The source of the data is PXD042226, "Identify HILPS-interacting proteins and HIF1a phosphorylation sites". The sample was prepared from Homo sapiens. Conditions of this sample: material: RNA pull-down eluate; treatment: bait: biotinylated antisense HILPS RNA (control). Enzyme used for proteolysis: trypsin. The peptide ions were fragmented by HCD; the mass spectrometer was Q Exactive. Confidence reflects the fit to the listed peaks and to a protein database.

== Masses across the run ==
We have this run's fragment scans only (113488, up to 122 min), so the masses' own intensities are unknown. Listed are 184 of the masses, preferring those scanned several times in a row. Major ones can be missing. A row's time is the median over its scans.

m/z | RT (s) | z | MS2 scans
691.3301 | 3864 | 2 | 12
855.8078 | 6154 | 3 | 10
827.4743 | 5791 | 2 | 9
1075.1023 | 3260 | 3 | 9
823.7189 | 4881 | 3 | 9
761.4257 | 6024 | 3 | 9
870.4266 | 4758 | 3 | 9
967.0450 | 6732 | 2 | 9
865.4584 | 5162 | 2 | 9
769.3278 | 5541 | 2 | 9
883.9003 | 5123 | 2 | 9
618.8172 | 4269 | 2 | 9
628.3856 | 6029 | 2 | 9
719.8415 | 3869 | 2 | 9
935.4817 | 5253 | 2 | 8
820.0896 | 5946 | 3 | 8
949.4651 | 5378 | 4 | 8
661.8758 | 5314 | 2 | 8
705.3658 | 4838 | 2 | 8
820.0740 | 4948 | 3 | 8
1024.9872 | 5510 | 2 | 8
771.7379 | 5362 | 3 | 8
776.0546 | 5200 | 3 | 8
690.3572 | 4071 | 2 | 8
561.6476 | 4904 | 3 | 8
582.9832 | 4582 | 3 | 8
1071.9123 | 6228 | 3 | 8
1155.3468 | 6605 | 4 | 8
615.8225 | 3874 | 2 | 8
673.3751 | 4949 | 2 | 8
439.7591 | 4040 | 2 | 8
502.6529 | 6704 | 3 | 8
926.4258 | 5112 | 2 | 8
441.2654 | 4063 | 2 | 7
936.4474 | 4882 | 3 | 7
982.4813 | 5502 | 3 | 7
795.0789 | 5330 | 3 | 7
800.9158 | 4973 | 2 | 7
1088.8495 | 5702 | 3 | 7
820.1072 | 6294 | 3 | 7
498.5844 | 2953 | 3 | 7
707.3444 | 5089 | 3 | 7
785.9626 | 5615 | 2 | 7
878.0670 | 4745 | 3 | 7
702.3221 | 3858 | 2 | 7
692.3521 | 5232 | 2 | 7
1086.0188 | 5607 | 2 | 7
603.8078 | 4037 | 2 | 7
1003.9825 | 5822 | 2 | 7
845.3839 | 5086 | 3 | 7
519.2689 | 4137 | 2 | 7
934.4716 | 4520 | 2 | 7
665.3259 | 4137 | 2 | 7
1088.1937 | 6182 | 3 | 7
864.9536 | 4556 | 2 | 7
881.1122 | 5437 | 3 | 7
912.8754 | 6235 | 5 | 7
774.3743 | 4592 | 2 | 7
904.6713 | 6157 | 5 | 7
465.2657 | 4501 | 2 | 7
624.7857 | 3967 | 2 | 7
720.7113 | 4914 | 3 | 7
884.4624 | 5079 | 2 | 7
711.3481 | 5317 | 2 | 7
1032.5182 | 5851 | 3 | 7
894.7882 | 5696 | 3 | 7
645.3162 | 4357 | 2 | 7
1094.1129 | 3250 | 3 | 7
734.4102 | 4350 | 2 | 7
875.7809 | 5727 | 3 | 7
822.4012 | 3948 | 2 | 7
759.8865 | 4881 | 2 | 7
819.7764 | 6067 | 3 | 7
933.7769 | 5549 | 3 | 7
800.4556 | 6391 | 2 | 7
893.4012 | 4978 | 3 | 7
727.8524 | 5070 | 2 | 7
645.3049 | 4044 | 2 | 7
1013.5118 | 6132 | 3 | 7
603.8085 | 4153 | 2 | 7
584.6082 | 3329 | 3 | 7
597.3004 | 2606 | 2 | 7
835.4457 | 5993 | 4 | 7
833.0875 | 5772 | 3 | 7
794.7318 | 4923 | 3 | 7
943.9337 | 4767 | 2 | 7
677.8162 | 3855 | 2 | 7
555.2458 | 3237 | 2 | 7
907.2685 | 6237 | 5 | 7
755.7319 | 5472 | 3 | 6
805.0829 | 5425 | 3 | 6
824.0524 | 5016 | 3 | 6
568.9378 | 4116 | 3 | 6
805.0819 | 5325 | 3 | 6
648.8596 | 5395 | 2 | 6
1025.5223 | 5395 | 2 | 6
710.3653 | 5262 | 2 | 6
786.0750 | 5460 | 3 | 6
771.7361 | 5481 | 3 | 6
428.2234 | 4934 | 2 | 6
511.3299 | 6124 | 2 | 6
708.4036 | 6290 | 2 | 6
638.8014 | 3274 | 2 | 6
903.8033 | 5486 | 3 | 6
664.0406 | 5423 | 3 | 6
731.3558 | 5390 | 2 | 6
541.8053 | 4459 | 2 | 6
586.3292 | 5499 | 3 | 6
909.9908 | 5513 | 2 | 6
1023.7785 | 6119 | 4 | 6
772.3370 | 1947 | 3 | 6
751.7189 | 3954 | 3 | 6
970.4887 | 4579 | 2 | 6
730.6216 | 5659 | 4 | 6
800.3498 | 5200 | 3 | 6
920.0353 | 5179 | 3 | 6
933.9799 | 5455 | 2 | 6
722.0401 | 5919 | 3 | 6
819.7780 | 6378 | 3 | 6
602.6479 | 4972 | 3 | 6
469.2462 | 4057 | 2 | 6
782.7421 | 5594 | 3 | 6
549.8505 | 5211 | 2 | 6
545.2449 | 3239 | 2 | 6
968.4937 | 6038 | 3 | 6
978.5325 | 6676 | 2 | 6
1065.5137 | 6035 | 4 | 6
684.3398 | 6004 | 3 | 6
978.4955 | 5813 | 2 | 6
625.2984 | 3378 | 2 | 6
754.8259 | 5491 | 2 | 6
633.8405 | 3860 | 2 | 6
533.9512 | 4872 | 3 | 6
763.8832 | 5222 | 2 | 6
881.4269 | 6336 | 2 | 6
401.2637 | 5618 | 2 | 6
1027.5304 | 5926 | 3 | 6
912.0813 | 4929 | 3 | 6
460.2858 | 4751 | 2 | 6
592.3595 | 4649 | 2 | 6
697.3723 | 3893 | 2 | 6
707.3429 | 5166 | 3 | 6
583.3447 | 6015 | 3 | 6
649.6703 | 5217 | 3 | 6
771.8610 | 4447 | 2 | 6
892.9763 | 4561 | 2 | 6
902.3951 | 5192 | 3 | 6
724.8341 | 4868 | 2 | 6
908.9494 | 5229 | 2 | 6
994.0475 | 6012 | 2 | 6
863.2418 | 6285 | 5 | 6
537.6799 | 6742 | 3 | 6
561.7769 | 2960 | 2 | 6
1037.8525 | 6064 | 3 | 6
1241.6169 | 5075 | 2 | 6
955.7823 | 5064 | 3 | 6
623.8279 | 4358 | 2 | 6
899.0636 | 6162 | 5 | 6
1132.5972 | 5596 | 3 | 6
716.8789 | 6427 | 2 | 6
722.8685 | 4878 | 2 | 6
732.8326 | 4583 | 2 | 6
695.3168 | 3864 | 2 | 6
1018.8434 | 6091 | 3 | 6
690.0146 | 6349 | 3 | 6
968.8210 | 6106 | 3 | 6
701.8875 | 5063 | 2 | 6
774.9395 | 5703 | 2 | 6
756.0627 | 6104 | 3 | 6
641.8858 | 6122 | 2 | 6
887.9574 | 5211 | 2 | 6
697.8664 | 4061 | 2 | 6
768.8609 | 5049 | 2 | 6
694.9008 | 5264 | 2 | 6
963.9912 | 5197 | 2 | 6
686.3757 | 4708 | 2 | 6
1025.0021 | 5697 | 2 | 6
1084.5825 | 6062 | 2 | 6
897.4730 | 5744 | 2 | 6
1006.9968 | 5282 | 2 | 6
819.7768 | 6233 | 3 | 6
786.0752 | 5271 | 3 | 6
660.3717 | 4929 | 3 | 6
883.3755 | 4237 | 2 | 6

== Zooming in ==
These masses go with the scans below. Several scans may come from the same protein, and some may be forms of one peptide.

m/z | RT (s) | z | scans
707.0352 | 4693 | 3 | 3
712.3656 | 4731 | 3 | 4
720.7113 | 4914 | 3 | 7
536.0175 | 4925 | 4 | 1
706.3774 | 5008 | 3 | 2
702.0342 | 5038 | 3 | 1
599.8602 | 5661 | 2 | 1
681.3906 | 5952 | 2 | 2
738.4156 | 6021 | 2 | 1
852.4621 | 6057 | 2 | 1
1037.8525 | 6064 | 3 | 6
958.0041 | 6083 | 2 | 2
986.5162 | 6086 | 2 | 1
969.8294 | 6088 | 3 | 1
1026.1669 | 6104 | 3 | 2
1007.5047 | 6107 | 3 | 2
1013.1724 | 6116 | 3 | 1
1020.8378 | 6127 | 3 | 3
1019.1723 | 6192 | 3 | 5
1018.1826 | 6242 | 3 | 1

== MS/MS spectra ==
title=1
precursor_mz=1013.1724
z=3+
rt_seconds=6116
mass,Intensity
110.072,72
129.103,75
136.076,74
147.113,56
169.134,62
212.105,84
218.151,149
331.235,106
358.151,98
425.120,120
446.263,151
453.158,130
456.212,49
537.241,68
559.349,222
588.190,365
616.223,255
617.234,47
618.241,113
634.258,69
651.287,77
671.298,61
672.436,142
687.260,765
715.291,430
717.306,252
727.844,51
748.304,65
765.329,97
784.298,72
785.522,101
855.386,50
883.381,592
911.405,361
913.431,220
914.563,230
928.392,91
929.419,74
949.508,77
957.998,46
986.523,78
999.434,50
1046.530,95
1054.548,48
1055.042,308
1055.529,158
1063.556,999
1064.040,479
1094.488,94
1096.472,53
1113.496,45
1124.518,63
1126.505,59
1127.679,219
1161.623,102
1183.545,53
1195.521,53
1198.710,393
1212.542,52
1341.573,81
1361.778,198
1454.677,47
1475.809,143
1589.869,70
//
Assignment: unassigned

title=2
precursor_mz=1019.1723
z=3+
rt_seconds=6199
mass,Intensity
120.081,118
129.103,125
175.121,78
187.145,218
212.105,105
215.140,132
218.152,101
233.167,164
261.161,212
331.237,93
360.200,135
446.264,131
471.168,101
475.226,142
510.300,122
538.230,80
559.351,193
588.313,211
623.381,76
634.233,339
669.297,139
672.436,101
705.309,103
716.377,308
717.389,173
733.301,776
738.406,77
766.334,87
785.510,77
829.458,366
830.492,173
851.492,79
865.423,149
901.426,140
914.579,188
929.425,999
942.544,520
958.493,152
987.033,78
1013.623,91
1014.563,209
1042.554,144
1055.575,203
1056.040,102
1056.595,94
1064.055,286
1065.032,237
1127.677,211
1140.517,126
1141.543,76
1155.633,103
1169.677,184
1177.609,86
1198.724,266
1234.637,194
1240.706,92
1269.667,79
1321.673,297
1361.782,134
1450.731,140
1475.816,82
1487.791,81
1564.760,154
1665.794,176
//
Assignment: M(+15.99)ADHYVPVPGGPN(+0.98)NNNYANVELILDIAK
Confidence: 35%
Other possibilities: M(+15.99)ADHYVPVPGGPNN(+0.98)NNYANVELILDIAK (30%); M(+15.99)ADHYVPVPGGPNNN(+0.98)NYANVELILDIAK (25%); MADH(+15.99)YVPVPGGPNNN(+0.98)NYANVELILDIAK (5%)
The peaks do not settle the modification site.
From: Acetyl-CoA carboxylase 1 (ACACA, Q13085)
Fragment ions, taking the likeliest candidate: [(129.103, "y1-H2O"), (212.105, "internal PGG"), (218.152, "y2"), (331.237, "y3"), (446.264, "y4"), (471.168, "b4"), (538.230, "internal PGGPN(+0.98)N"), (559.351, "y5"), (634.233, "b5"), (672.436, "y6"), (705.309, "a6"), (733.301, "b6"), (738.406, "y13++"), (785.510, "y7"), (865.423, "b8-CH4SO"), (901.426, "a8"), (914.579, "y8"), (929.425, "b8"), (958.493, "y17++"), (1013.623, "y9"), (1064.055, "y20++"), (1127.677, "y10"), (1140.517, "b11"), (1198.724, "y11"), (1361.782, "y12"), (1475.816, "y13")]

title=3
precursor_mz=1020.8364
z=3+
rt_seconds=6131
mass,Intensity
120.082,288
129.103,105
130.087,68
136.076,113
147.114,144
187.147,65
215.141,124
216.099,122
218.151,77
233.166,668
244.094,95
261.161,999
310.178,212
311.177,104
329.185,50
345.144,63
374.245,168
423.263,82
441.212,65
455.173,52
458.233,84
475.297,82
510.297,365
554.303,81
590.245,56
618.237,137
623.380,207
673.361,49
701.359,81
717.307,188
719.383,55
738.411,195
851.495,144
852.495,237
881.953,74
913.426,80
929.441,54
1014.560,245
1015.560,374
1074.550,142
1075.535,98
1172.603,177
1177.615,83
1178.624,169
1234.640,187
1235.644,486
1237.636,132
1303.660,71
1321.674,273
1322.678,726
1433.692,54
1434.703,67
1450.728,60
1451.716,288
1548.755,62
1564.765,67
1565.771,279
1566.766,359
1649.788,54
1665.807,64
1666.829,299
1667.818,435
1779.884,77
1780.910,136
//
Assignment: MADHYVPVPGGPNNNNYANVELILDIAK plus a sodium ion in place of a proton (+21.982 Da), site not determined
Confidence: 40%
From: Acetyl-CoA carboxylase 1 (ACACA, Q13085), if the peptide is right
Fragment ions: [(129.103, "y1-H2O"), (130.087, "y1-NH3"), (136.076, "Imm-Y"), (147.114, "y1"), (218.151, "y2"), (455.173, "b4"), (590.245, "a5"), (618.237, "b5"), (717.307, "b6"), (913.426, "b8"), (1074.550, "y20++"), (1172.603, "y22++"), (1303.660, "y24++")]

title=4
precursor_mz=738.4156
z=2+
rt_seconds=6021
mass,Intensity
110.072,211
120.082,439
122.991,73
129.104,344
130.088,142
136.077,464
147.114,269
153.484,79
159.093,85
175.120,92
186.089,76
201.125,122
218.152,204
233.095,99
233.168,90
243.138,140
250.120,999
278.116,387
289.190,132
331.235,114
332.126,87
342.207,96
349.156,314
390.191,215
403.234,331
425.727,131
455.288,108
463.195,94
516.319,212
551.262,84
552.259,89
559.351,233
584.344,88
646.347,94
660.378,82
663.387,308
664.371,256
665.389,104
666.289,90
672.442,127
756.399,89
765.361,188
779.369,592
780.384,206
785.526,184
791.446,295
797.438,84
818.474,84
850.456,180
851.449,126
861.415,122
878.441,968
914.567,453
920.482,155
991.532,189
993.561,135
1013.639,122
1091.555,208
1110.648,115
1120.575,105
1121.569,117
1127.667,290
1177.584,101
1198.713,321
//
Assignment: NYANVELILDIAK
Confidence: 99%
From: Acetyl-CoA carboxylase 1 (ACACA, Q13085)
Fragment ions: [(129.104, "y1-H2O"), (130.088, "y1-NH3"), (136.077, "Imm-Y"), (147.114, "y1"), (201.125, "y2-NH3"), (218.152, "y2"), (250.120, "a2"), (278.116, "b2"), (331.235, "y3"), (332.126, "b3-NH3"), (342.207, "internal VEL"), (349.156, "b3"), (455.288, "internal VELI"), (463.195, "b4"), (559.351, "y5"), (672.442, "y6"), (785.526, "y7"), (914.567, "y8"), (1013.639, "y9"), (1110.648, "y10-NH3"), (1127.667, "y10"), (1198.713, "y11")]

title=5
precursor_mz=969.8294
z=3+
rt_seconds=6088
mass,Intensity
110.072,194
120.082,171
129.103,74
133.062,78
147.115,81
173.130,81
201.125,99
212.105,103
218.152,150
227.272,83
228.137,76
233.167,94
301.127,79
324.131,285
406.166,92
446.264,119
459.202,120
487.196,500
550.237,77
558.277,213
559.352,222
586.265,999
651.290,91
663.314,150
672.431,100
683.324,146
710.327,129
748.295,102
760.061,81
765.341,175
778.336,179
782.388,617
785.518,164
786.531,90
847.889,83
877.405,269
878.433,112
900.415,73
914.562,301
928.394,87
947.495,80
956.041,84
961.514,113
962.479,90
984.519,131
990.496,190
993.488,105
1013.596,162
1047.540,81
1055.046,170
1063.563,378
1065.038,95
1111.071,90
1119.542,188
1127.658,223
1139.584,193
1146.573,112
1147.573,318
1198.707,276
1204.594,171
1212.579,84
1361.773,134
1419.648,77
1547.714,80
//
Relative to scan 4, the neutral mass is about 1431.65 Da heavier. The peaks in common include that scan's y1, y2, y5, y6, y7, y8, y10 and y11.
Assignment: ADHYVPVPGGPNNNNYANVELILDIAK
Confidence: 99%
From: Acetyl-CoA carboxylase 1 (ACACA, Q13085)
Fragment ions: [(110.072, "Imm-H"), (129.103, "y1-H2O"), (147.115, "y1"), (201.125, "y2-NH3"), (212.105, "internal PN"), (218.152, "y2"), (324.131, "b3"), (446.264, "y4"), (459.202, "a4"), (487.196, "b4"), (559.352, "y5"), (586.265, "b5"), (651.290, "b13-NH3++"), (672.431, "y6"), (683.324, "b6"), (765.341, "b15-NH3++"), (782.388, "b7"), (785.518, "y7"), (914.562, "y8"), (993.488, "b10"), (1055.046, "y20-NH3++"), (1063.563, "y20++"), (1127.658, "y10"), (1198.707, "y11"), (1204.594, "b12"), (1361.773, "y12")]

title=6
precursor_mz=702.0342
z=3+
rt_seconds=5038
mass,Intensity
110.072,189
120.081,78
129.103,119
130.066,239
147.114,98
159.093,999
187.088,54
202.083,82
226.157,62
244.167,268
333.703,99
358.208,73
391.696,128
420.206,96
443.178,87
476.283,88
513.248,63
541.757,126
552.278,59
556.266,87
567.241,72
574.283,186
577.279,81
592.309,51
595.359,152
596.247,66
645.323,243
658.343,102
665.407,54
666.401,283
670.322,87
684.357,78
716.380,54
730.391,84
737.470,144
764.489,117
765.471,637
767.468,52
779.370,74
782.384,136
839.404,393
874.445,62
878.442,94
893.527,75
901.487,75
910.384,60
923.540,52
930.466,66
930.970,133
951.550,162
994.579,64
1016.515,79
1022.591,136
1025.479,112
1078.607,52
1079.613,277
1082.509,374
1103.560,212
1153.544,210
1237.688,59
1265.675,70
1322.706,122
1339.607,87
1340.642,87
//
Assignment: RIPVQ(+0.98)AVWAGWGHASENPK
Confidence: 95%
From: Acetyl-CoA carboxylase 1 (ACACA, Q13085) (or a close relative)
Fragment ions: [(110.072, "Imm-H"), (129.103, "y1-H2O"), (147.114, "y1"), (159.093, "Imm-W"), (226.157, "y2-H2O"), (244.167, "y2"), (333.703, "b6++"), (358.208, "y3"), (391.696, "y7++"), (420.206, "y8++"), (476.283, "b8++"), (513.248, "y9++"), (541.757, "y10++"), (556.266, "y5-H2O"), (574.283, "y5"), (577.279, "y11++"), (595.359, "b5"), (645.323, "y6"), (666.401, "b6"), (670.322, "y12++"), (730.391, "b13++"), (737.470, "a7"), (765.471, "b7"), (782.384, "y7"), (839.404, "y8"), (930.970, "b17++"), (951.550, "b8"), (1022.591, "b9"), (1025.479, "y9"), (1079.613, "b10"), (1082.509, "y10"), (1153.544, "y11"), (1237.688, "a11"), (1265.675, "b11"), (1322.706, "b12"), (1339.607, "y12")]

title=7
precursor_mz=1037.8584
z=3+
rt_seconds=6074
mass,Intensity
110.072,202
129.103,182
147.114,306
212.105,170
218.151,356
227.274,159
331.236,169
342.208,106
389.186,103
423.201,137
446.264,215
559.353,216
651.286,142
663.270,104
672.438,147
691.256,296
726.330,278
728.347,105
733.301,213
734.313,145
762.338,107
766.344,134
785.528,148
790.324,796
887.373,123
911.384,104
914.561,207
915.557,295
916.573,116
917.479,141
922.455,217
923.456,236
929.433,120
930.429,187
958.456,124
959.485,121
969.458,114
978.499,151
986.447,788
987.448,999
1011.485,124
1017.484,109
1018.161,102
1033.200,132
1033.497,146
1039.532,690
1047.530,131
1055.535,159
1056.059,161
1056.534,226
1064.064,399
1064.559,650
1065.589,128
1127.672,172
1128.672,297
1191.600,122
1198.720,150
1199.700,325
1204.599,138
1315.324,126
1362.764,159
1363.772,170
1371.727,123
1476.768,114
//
Assignment: M(+15.99)ADH(+57.02)YVPVPGGPNNNNYANVELILDIAK
Confidence: 20%
Other possibilities: M(+15.99)AD(+57.02)HYVPVPGGPNNNNYANVELILDIAK (10%)
The peaks do not settle the modification site.
From: Acetyl-CoA carboxylase 1 (ACACA, Q13085), if the peptide is right
Fragment ions, taking the likeliest candidate: [(110.072, "Imm-H"), (129.103, "y1-H2O"), (147.114, "y1"), (212.105, "internal PGG"), (218.151, "y2"), (331.236, "y3"), (423.201, "internal PGGPN"), (446.264, "y4"), (559.353, "y5"), (672.438, "y6"), (691.256, "b5"), (726.330, "b6-CH4SO"), (790.324, "b6"), (887.373, "b7"), (914.561, "y8"), (958.456, "a8"), (986.447, "b8"), (1127.672, "y10"), (1198.720, "y11")]

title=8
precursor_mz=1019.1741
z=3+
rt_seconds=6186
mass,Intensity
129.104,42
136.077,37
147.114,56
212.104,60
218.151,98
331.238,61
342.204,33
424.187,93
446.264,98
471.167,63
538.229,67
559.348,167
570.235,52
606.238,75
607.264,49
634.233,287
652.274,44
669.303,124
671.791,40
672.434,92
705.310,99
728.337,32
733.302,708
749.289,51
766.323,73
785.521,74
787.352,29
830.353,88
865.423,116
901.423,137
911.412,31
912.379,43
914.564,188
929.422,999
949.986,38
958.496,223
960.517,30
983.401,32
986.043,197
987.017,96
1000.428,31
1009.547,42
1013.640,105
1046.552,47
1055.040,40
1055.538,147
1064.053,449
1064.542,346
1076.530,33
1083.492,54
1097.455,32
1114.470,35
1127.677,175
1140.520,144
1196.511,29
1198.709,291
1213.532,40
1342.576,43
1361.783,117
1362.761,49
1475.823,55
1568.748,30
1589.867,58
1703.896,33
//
Relative to scan 5, this peptide measures about 148.03 Da heavier. Recurring here: that scan's y4, y5, y6, y7, y8, y10, y11 and y12.
Assignment: M(+15.99)ADHYVPVPGGPN(+0.98)NNNYANVELILDIAK
Confidence: 50%
Other possibilities: M(+15.99)ADHYVPVPGGPNN(+0.98)NNYANVELILDIAK (25%); MADH(+15.99)YVPVPGGPN(+0.98)NNNYANVELILDIAK (15%)
The peaks do not settle the modification site.
From: Acetyl-CoA carboxylase 1 (ACACA, Q13085)
Fragment ions, taking the likeliest candidate: [(129.104, "y1-H2O"), (136.077, "Imm-Y"), (147.114, "y1"), (212.104, "internal PGG"), (218.151, "y2"), (331.238, "y3"), (342.204, "internal VEL"), (424.187, "internal PGGPN(+0.98)"), (446.264, "y4"), (471.167, "b4"), (538.229, "internal PGGPN(+0.98)N"), (559.348, "y5"), (570.235, "b5-CH4SO"), (606.238, "a5"), (634.233, "b5"), (669.303, "b6-CH4SO"), (672.434, "y6"), (705.310, "a6"), (733.302, "b6"), (785.521, "y7"), (830.353, "b7"), (865.423, "b8-CH4SO"), (911.412, "b8-H2O"), (914.564, "y8"), (929.422, "b8"), (949.986, "y17-NH3++"), (958.496, "y17++"), (987.017, "y18++"), (1013.640, "y9"), (1055.040, "y20-H2O++"), (1055.538, "y20-NH3++"), (1064.053, "y20++"), (1076.530, "b11-CH4SO"), (1083.492, "b10"), (1127.677, "y10"), (1140.520, "b11"), (1198.709, "y11"), (1361.783, "y12"), (1475.823, "y13"), (1589.867, "y14"), (1703.896, "y15")]

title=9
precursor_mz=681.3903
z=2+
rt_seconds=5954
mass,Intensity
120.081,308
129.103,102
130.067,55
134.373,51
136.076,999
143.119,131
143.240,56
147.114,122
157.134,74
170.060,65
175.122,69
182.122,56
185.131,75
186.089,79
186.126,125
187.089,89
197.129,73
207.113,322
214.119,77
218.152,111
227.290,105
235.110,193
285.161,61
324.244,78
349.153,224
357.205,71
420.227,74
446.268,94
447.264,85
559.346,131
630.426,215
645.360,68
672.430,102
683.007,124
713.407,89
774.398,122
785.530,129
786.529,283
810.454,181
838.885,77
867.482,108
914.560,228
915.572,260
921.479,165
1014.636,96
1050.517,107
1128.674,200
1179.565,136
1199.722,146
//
Against scan 4, this peptide measures about 114.05 Da lighter. The peaks in common include that scan's y1, y2, y5, y6, y7 and y8. Shifted by that mass: that scan's b3 to 235.110 (b2 here), b4 to 349.153 (b3 here).
Assignment: YANVELILDIAK
Confidence: 99%
From: Acetyl-CoA carboxylase 1 (ACACA, Q13085)
Fragment ions: [(129.103, "y1-H2O"), (136.076, "Imm-Y"), (147.114, "y1"), (207.113, "a2"), (218.152, "y2"), (235.110, "b2"), (349.153, "b3"), (446.268, "y4"), (559.346, "y5"), (672.430, "y6"), (785.530, "y7"), (914.560, "y8"), (915.572, "y8 isotope")]

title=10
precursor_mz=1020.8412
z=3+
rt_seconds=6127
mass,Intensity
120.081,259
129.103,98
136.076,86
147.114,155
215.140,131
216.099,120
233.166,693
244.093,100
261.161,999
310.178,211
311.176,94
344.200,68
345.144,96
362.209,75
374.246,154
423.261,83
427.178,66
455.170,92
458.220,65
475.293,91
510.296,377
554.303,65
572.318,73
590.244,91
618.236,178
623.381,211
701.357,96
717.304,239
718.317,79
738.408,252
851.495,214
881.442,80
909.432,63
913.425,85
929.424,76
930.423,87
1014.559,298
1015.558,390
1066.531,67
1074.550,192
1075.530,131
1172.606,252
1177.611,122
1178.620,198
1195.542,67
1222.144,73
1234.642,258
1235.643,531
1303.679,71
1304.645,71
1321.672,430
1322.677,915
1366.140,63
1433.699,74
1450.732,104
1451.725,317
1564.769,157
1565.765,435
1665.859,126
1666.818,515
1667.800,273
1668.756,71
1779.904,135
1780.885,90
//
Assignment: MADHYVPVPGGPNNNNYANVELILDIAK plus a sodium ion in place of a proton (+21.982 Da), site not determined
Confidence: 40%
From: Acetyl-CoA carboxylase 1 (ACACA, Q13085), if the peptide is right
Fragment ions: [(129.103, "y1-H2O"), (136.076, "Imm-Y"), (147.114, "y1"), (427.178, "a4"), (455.170, "b4"), (590.244, "a5"), (618.236, "b5"), (717.304, "b6"), (913.425, "b8"), (1074.550, "y20++"), (1172.606, "y22++"), (1222.144, "y23++"), (1303.679, "y24++")]

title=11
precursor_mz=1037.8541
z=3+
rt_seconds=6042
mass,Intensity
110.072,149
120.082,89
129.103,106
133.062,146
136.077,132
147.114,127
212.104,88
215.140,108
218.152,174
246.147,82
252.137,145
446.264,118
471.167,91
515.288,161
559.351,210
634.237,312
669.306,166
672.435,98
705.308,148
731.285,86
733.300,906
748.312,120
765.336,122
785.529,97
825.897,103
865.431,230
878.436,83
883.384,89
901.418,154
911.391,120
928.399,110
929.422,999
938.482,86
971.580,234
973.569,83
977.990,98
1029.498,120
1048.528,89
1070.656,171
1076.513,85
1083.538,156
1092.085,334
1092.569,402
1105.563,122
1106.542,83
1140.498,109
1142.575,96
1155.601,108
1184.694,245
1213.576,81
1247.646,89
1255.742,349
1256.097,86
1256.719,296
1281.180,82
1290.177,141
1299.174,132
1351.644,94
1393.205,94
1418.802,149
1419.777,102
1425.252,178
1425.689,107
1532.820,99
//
Against scan 5, this peptide measures about 204.07 Da heavier. Shared peaks include that scan's y1, y2, y4, y5, y6 and y7.
Assignment: M(+15.99)ADHYVPVPGGPNNNNYANVE(+57.02)LILDIAK
Confidence: 60%
Other possibilities: MADH(+15.99)YVPVPGGPNNNNYANVE(+57.02)LILDIAK (15%)
The peaks do not settle the modification site.
From: Acetyl-CoA carboxylase 1 (ACACA, Q13085), if the peptide is right
Fragment ions, taking the likeliest candidate: [(110.072, "Imm-H"), (129.103, "y1-H2O"), (136.077, "Imm-Y"), (147.114, "y1"), (212.104, "internal PN"), (218.152, "y2"), (446.264, "y4"), (471.167, "b4"), (559.351, "y5"), (634.237, "b5"), (669.306, "b6-CH4SO"), (672.435, "y6"), (705.308, "a6"), (733.300, "b6"), (785.529, "y7"), (865.431, "b8-CH4SO"), (929.422, "b8"), (971.580, "y8"), (977.990, "y17-NH3++"), (1070.656, "y9"), (1083.538, "y20-NH3++"), (1092.085, "y20++"), (1140.498, "b11"), (1184.694, "y10"), (1255.742, "y11"), (1351.644, "b13"), (1418.802, "y12"), (1532.820, "y13")]

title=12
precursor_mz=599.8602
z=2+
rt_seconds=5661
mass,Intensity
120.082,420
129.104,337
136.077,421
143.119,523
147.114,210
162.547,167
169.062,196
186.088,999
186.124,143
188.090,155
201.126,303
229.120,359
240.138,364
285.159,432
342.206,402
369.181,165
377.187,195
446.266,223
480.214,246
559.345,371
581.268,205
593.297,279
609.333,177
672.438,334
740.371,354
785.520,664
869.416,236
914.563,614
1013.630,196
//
Relative to scan 9, the neutral mass is about 163.06 Da lighter. Shared peaks include scan 9's y1, y4, y5, y6, y7 and y8. Moved by the same mass: scan 9's b3 to 186.088 (b2 here).
Assignment: ANVELILDIAK
Confidence: 99%
From: Acetyl-CoA carboxylase 1 (ACACA, Q13085)
Fragment ions: [(129.104, "y1-H2O"), (147.114, "y1"), (169.062, "b2-NH3"), (186.088, "b2"), (201.126, "y2-NH3"), (229.120, "internal VE"), (285.159, "b3"), (342.206, "internal VEL"), (446.266, "y4"), (559.345, "y5"), (672.438, "y6"), (785.520, "y7"), (914.563, "y8"), (1013.630, "y9")]

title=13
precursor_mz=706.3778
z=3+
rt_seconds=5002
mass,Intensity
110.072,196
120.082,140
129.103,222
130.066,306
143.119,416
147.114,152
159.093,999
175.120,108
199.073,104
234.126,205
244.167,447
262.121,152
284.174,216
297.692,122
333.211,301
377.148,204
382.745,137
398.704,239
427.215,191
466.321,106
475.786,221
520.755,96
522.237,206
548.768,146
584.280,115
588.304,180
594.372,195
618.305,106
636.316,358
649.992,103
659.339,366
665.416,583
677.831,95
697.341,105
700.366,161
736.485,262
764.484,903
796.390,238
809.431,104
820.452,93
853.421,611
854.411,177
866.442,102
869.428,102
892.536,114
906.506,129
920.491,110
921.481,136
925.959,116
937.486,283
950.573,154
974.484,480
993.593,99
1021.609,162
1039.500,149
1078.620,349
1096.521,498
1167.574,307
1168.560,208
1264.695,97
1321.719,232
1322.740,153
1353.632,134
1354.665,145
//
Compared with scan 6, this peptide measures about 13.03 Da heavier. The peaks in common include that scan's y1 and y2. Moved by the same mass, divided by the ion's charge: scan 6's b17++ to 937.486.
Assignment: RIPVQAVWAGWGHASE(+14.02)NPK
Confidence: 85%
From: Acetyl-CoA carboxylase 1 (ACACA, Q13085) (or a close relative)
Fragment ions: [(110.072, "Imm-H"), (129.103, "y1-H2O"), (147.114, "y1"), (159.093, "Imm-W"), (175.120, "b3-H2O++"), (244.167, "y2"), (297.692, "b5++"), (333.211, "b6++"), (382.745, "b7++"), (398.704, "y7++"), (427.215, "y8++"), (466.321, "b4"), (475.786, "b8++"), (548.768, "y10++"), (584.280, "y11++"), (588.304, "y5"), (594.372, "b5"), (659.339, "y6"), (665.416, "b6"), (700.366, "precursor-H2O+++"), (736.485, "a7"), (764.484, "b7"), (796.390, "y7"), (853.421, "y8"), (937.486, "b17++"), (950.573, "b8"), (1021.609, "b9"), (1039.500, "y9"), (1078.620, "b10"), (1096.521, "y10"), (1167.574, "y11"), (1264.695, "b11"), (1321.719, "b12"), (1353.632, "y12")]

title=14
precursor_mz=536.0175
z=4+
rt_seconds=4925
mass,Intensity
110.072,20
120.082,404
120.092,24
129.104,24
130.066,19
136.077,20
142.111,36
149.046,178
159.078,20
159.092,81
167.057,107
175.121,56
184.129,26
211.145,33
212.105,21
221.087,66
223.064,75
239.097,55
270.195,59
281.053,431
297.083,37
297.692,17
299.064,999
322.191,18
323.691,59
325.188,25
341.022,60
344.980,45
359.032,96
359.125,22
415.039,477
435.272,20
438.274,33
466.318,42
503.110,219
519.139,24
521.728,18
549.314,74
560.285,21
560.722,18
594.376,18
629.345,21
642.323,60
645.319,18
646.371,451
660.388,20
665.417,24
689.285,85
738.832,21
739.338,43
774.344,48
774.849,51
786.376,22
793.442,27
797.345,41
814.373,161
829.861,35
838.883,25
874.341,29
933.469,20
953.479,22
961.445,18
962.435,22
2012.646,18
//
Assignment: RIPVQAVWAGWGHASENPK plus a calcium ion in place of two protons (+37.947 Da), site not determined
Confidence: 40%
From: Acetyl-CoA carboxylase 1 (ACACA, Q13085) (or a close relative), if the peptide is right
Fragment ions: [(110.072, "Imm-H"), (129.104, "y1-H2O"), (159.092, "Imm-W"), (175.121, "b3-H2O++"), (184.129, "b3++"), (270.195, "b2"), (297.692, "b5++"), (466.318, "b4"), (594.376, "b5"), (665.417, "b6"), (689.285, "y12++"), (738.832, "y13++"), (774.344, "y14++"), (774.849, "y14++ isotope"), (829.861, "y15-NH3++")]

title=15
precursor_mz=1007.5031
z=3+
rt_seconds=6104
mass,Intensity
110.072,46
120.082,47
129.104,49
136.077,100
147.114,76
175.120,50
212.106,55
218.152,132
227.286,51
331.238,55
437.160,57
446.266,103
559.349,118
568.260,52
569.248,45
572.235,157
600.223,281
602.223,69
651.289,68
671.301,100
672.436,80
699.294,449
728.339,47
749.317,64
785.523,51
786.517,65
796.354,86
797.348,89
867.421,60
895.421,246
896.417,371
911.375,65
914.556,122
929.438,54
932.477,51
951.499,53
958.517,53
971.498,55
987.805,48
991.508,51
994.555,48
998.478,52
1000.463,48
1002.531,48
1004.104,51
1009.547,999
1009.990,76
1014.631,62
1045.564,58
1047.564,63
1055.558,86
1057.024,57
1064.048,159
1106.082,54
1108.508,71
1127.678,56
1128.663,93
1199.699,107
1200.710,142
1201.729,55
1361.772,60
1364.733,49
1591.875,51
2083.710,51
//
Against scan 5, this peptide measures about 113.02 Da heavier. The peaks in common include scan 5's y2, y4, y5, y6, y7, y8, y10 and y12. Shifted by that mass: that scan's b3 to 437.160 (b4 here), b4 to 600.223 (b5 here), b5 to 699.294 (b6 here), b6 to 796.354 (b7 here), b7 to 895.421 (b8 here).
Assignment: MAD(-18.01)HYVPVPGGPNNNNYANVELILDIAK
Confidence: 85%
From: Acetyl-CoA carboxylase 1 (ACACA, Q13085)
Fragment ions: [(110.072, "Imm-H"), (129.104, "y1-H2O"), (136.077, "Imm-Y"), (147.114, "y1"), (212.106, "internal PGG"), (218.152, "y2"), (331.238, "y3"), (437.160, "b4"), (446.266, "y4"), (559.349, "y5"), (572.235, "a5"), (600.223, "b5"), (671.301, "a6"), (672.436, "y6"), (699.294, "b6"), (785.523, "y7"), (796.354, "b7"), (867.421, "a8"), (895.421, "b8"), (914.556, "y8"), (1127.678, "y10"), (1361.772, "y12")]

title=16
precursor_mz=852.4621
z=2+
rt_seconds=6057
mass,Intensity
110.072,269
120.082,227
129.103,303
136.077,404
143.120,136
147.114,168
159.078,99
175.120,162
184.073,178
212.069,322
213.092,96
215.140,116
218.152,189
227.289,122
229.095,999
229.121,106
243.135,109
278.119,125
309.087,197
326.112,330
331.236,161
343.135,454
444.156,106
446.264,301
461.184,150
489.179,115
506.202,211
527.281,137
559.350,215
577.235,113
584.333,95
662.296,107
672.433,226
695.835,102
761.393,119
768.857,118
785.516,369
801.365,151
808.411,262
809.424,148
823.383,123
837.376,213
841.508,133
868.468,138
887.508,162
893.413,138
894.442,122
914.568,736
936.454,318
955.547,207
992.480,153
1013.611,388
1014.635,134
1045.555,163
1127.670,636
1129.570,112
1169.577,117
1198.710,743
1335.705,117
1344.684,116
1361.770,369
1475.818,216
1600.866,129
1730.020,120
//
Against scan 4, this peptide measures about 228.09 Da heavier. The peaks in common include that scan's y2, y3, y5, y6, y7, y8, y10 and y11. Shifted by that mass: scan 4's b2 to 506.202 (b4 here), b3 to 577.235 (b5 here).
Assignment: NNNYANVELILDIAK
Confidence: 99%
From: Acetyl-CoA carboxylase 1 (ACACA, Q13085)
Fragment ions: [(129.103, "y1-H2O"), (136.077, "Imm-Y"), (147.114, "y1"), (212.069, "b2-NH3"), (215.140, "internal EL-CO"), (218.152, "y2"), (229.095, "b2"), (229.121, "internal VE"), (243.135, "internal EL"), (326.112, "b3-NH3"), (331.236, "y3"), (343.135, "b3"), (446.264, "y4"), (489.179, "b4-NH3"), (506.202, "b4"), (559.350, "y5"), (577.235, "b5"), (672.433, "y6"), (785.516, "y7"), (914.568, "y8"), (1127.670, "y10"), (1198.710, "y11"), (1361.770, "y12"), (1475.818, "y13")]

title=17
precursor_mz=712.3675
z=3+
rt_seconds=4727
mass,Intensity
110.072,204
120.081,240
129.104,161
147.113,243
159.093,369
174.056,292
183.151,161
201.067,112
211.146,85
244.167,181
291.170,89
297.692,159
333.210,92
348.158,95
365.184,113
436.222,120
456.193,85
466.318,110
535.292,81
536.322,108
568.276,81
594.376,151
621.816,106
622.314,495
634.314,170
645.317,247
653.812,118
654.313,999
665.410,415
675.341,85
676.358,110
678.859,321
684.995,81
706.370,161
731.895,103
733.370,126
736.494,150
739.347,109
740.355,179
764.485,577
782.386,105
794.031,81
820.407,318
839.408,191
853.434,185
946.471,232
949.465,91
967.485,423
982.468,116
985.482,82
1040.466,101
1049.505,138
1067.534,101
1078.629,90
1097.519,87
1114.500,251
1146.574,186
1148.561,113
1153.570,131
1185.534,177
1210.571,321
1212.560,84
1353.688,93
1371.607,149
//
Against scan 13, the neutral mass is about 17.97 Da heavier. Recurring here: scan 13's b5, b5++, b6, b6++, b7, b10, y1 and y2. Moved by the same mass, divided by the ion's charge: scan 13's b17++ to 946.471, y10 to 1114.500, y11 to 1185.534, y12 to 1371.607.
Assignment: RIPVQAVWAGW(+31.99)GHASENPK
Confidence: 90%
From: Acetyl-CoA carboxylase 1 (ACACA, Q13085) (or a close relative)
Fragment ions: [(110.072, "Imm-H"), (129.104, "y1-H2O"), (147.113, "y1"), (159.093, "Imm-W"), (244.167, "y2"), (297.692, "b5++"), (333.210, "b6++"), (466.318, "b4"), (594.376, "b5"), (645.317, "y6"), (665.410, "b6"), (706.370, "precursor-H2O+++"), (764.485, "b7"), (782.386, "y7"), (839.408, "y8"), (946.471, "b17++"), (1040.466, "y9-NH3"), (1078.629, "b10"), (1114.500, "y10"), (1185.534, "y11"), (1371.607, "y12")]

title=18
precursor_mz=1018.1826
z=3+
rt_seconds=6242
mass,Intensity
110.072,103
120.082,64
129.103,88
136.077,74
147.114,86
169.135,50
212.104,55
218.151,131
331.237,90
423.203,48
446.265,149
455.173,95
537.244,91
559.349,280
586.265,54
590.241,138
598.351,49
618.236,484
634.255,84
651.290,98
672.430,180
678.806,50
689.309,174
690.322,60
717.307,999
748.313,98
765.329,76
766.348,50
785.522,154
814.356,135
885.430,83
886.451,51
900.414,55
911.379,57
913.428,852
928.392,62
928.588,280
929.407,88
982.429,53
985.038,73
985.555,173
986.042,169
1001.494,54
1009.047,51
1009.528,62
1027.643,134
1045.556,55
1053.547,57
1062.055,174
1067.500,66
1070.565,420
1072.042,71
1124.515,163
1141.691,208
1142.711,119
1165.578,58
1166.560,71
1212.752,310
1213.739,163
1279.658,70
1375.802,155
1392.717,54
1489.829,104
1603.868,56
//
Against scan 15, the neutral mass is about 32.04 Da heavier. Shared peaks include scan 15's y1, y2, y3, y4, y5, y6 and y7.
Assignment: MADHYVPVPGGPNNNNYANVE(+14.02)LILDIAK
Confidence: 90%
From: Acetyl-CoA carboxylase 1 (ACACA, Q13085)
Fragment ions: [(110.072, "Imm-H"), (129.103, "y1-H2O"), (136.077, "Imm-Y"), (147.114, "y1"), (212.104, "internal PN"), (218.151, "y2"), (331.237, "y3"), (423.203, "internal PGGPN"), (446.265, "y4"), (455.173, "b4"), (537.244, "internal PGGPNN"), (559.349, "y5"), (590.241, "a5"), (598.351, "y11-NH3++"), (618.236, "b5"), (672.430, "y6"), (689.309, "a6"), (717.307, "b6"), (785.522, "y7"), (814.356, "b7"), (885.430, "a8"), (913.428, "b8"), (928.588, "y8"), (1027.643, "y9"), (1062.055, "y20-NH3++"), (1067.500, "b10"), (1070.565, "y20++"), (1124.515, "b11"), (1141.691, "y10"), (1375.802, "y12"), (1489.829, "y13"), (1603.868, "y14")]

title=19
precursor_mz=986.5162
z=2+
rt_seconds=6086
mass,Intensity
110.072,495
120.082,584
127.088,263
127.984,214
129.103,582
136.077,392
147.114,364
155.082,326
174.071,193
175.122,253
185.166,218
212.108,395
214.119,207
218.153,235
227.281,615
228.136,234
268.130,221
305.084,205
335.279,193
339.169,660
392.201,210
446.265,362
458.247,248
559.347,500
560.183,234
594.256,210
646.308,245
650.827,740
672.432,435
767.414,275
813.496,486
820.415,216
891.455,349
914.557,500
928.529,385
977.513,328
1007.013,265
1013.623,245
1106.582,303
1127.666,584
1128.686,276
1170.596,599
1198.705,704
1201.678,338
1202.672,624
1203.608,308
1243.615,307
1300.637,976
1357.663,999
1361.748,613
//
Relative to scan 16, this peptide measures about 268.11 Da heavier. Shared peaks include scan 16's y2, y4, y5, y6, y8, y10, y11 and y12.
Assignment: GPNNNNYANVELILDIAK
Confidence: 99%
From: Acetyl-CoA carboxylase 1 (ACACA, Q13085)
Fragment ions: [(127.088, "a2"), (129.103, "y1-H2O"), (136.077, "Imm-Y"), (147.114, "y1"), (155.082, "b2"), (218.153, "y2"), (446.265, "y4"), (559.347, "y5"), (672.432, "y6"), (914.557, "y8"), (977.513, "precursor-H2O++"), (1013.623, "y9"), (1127.666, "y10"), (1198.705, "y11"), (1361.748, "y12")]

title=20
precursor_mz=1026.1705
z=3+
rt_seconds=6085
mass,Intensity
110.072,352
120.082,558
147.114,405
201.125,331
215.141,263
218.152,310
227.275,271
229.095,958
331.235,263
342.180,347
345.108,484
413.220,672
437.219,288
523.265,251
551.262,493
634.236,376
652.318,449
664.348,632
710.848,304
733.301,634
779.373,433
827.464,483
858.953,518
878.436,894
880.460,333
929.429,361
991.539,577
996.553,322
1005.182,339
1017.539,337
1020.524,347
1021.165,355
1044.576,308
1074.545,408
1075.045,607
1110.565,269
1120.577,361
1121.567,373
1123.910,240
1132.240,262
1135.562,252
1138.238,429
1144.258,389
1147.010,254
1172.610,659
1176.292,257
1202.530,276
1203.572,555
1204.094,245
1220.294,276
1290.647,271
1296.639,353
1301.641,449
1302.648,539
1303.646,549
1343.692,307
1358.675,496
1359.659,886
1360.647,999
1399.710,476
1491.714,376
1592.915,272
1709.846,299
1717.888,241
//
Assignment: M(+15.99)ADHYVPVPGGPNNNNYANVELILDIAK, carrying a sodium ion in place of a proton (+21.982 Da) at an undetermined site
Confidence: 30%
Other possibilities: MADH(+15.99)YVPVPGGPNNNNYANVELILDIAK and a sodium ion in place of a proton (+21.982 Da), position not fixed by the fragments (10%)
The peaks do not settle the modification site.
From: Acetyl-CoA carboxylase 1 (ACACA, Q13085), if the peptide is right
Fragment ions, taking the likeliest candidate: [(110.072, "Imm-H"), (147.114, "y1"), (201.125, "y2-NH3"), (218.152, "y2"), (331.235, "y3"), (634.236, "b5"), (733.301, "b6"), (929.429, "b8"), (1074.545, "y20++"), (1075.045, "y20++ isotope"), (1172.610, "y22++")]

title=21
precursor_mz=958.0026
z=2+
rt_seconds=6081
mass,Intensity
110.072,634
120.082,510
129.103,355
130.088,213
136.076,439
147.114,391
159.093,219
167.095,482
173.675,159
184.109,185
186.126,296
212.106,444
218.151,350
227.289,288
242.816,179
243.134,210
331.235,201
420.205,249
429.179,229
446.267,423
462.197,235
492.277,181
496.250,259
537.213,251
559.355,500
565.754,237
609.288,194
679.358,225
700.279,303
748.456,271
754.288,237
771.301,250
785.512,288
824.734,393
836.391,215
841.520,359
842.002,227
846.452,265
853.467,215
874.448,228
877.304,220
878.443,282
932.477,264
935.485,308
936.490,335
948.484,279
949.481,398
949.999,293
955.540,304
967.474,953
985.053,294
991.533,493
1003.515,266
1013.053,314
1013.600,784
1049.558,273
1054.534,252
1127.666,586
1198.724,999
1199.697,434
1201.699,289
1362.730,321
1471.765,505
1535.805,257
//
Against scan 19, the neutral mass is about 57.03 Da lighter. The peaks in common include scan 19's y1, y2, y4, y5, y10 and y11.
Assignment: PNNNNYANVELILDIAK
Confidence: 99%
From: Acetyl-CoA carboxylase 1 (ACACA, Q13085)
Fragment ions: [(129.103, "y1-H2O"), (130.088, "y1-NH3"), (136.076, "Imm-Y"), (147.114, "y1"), (184.109, "a2"), (212.106, "b2"), (218.151, "y2"), (331.235, "y3"), (446.267, "y4"), (537.213, "b5-NH3"), (559.355, "y5"), (700.279, "b6-NH3"), (771.301, "b7-NH3"), (785.512, "y7"), (949.481, "precursor-NH3++"), (1127.666, "y10"), (1198.724, "y11")]

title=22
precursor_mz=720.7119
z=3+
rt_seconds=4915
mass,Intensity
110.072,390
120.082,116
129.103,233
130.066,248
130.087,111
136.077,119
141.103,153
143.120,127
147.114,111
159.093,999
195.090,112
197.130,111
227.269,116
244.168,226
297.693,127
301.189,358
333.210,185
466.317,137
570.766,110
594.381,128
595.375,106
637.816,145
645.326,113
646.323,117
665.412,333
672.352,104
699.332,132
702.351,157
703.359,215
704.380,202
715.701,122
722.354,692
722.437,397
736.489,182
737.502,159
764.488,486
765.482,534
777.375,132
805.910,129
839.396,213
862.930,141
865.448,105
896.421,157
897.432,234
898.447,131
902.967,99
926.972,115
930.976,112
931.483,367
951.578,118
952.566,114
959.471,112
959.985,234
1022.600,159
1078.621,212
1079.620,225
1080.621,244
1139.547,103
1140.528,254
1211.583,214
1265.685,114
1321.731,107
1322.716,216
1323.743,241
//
Compared with scan 17, the neutral mass is about 25.03 Da heavier. The peaks in common include that scan's b5++, b6, b6++, b7, b10, y1, y2 and y6. Moved by the same mass: that scan's y10 to 1139.547.
Assignment: RIPVQAVWAGWGH(+57.02)ASENPK
Confidence: 50%
Other possibilities: RIPVQAVWAGWGHASE(+57.02)NPK (20%)
The peaks do not settle the modification site.
From: Acetyl-CoA carboxylase 1 (ACACA, Q13085) (or a close relative), if the peptide is right
Fragment ions, taking the likeliest candidate: [(110.072, "Imm-H"), (129.103, "y1-H2O"), (130.087, "y1-NH3"), (147.114, "y1"), (159.093, "Imm-W"), (244.168, "y2"), (297.693, "b5++"), (333.210, "b6++"), (466.317, "b4"), (594.381, "b5"), (645.326, "y6"), (665.412, "b6"), (736.489, "a7"), (764.488, "b7"), (839.396, "y7"), (896.421, "y8"), (897.432, "y16++"), (1078.621, "b10"), (1079.620, "b10 isotope"), (1080.621, "b10 2nd isotope"), (1139.547, "y10"), (1321.731, "b12")]

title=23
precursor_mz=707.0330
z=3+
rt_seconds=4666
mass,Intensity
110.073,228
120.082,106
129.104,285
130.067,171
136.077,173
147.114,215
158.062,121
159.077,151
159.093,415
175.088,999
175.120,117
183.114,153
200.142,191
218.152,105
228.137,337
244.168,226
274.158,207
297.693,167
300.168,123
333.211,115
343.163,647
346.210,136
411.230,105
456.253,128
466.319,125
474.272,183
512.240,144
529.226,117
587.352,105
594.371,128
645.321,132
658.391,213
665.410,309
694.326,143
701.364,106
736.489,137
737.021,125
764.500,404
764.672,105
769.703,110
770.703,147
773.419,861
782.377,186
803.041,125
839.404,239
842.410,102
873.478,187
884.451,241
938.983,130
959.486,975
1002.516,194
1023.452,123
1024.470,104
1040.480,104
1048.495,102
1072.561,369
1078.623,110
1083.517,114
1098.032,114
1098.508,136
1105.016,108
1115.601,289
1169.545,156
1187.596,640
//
Relative to scan 13, the neutral mass is about 1.97 Da heavier. The peaks in common include scan 13's b4, b5, b5++, b6, b6++, b10, y1 and y2. Shifted by that mass: that scan's y10 to 1098.508, y11 to 1169.545.
Assignment: RIPVQAVWAGW(+15.99)GHASENPK
Confidence: 90%
From: Acetyl-CoA carboxylase 1 (ACACA, Q13085) (or a close relative)
Fragment ions: [(110.073, "Imm-H"), (129.104, "y1-H2O"), (147.114, "y1"), (159.093, "Imm-W"), (175.120, "b3-H2O++"), (244.168, "y2"), (297.693, "b5++"), (333.211, "b6++"), (466.319, "b4"), (512.240, "y9-H2O++"), (594.371, "b5"), (645.321, "y6"), (665.410, "b6"), (701.364, "precursor-NH3+++"), (773.419, "b14++"), (782.377, "y7"), (839.404, "y8"), (1024.470, "y9-NH3"), (1078.623, "b10"), (1098.508, "y10"), (1169.545, "y11")]

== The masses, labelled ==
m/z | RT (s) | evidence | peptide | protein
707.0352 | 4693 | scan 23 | RIPVQAVWAGW(+15.99)GHASENPK | ACACA (or a close relative)
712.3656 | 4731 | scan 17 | RIPVQAVWAGW(+31.99)GHASENPK | ACACA (or a close relative)
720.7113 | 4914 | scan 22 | RIPVQAVWAGWGH(+57.02)ASENPK (uncertain) | ACACA (or a close relative), if the peptide is right
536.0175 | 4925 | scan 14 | RIPVQAVWAGWGHASENPK + a calcium ion in place of two protons (+37.947 Da) (site open) (only a guess) | ACACA (or a close relative), if the peptide is right
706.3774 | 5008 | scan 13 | RIPVQAVWAGWGHASE(+14.02)NPK | ACACA (or a close relative)
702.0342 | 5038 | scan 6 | RIPVQ(+0.98)AVWAGWGHASENPK | ACACA (or a close relative)
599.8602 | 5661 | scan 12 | ANVELILDIAK | ACACA
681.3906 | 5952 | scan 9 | YANVELILDIAK | ACACA
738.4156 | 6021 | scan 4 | NYANVELILDIAK | ACACA
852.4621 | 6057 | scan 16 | NNNYANVELILDIAK | ACACA
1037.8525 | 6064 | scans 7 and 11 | M(+15.99)ADHYVPVPGGPNNNNYANVE(+57.02)LILDIAK (uncertain) | ACACA, if the peptide is right
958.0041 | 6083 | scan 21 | PNNNNYANVELILDIAK | ACACA
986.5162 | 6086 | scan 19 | GPNNNNYANVELILDIAK | ACACA
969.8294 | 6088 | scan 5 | ADHYVPVPGGPNNNNYANVELILDIAK | ACACA
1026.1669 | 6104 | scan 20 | M(+15.99)ADHYVPVPGGPNNNNYANVELILDIAK + a sodium ion in place of a proton (+21.982 Da) (site open) (only a guess) | ACACA, if the peptide is right
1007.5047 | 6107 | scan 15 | MAD(-18.01)HYVPVPGGPNNNNYANVELILDIAK | ACACA
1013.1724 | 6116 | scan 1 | unknown | -
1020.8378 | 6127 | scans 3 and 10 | MADHYVPVPGGPNNNNYANVELILDIAK plus a sodium ion in place of a proton (+21.982 Da), site not determined (only a guess) | ACACA, if the peptide is right
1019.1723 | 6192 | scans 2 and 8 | M(+15.99)ADHYVPVPGGPN(+0.98)NNNYANVELILDIAK (site uncertain) | ACACA
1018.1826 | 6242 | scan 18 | MADHYVPVPGGPNNNNYANVE(+14.02)LILDIAK | ACACA

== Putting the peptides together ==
- Scans 2, 4, 5, 6, 8, 9, 12, 13, 15, 16, 17, 18, 19, 21 and 23: 9 peptides of Acetyl-CoA carboxylase 1 (ACACA, Q13085). These scans cover residues 171-217 of its 2346 residues. 1 of the peptides could also come from a close relative. Scans 3, 7, 10, 11, 14, 20 and 22 may belong here too.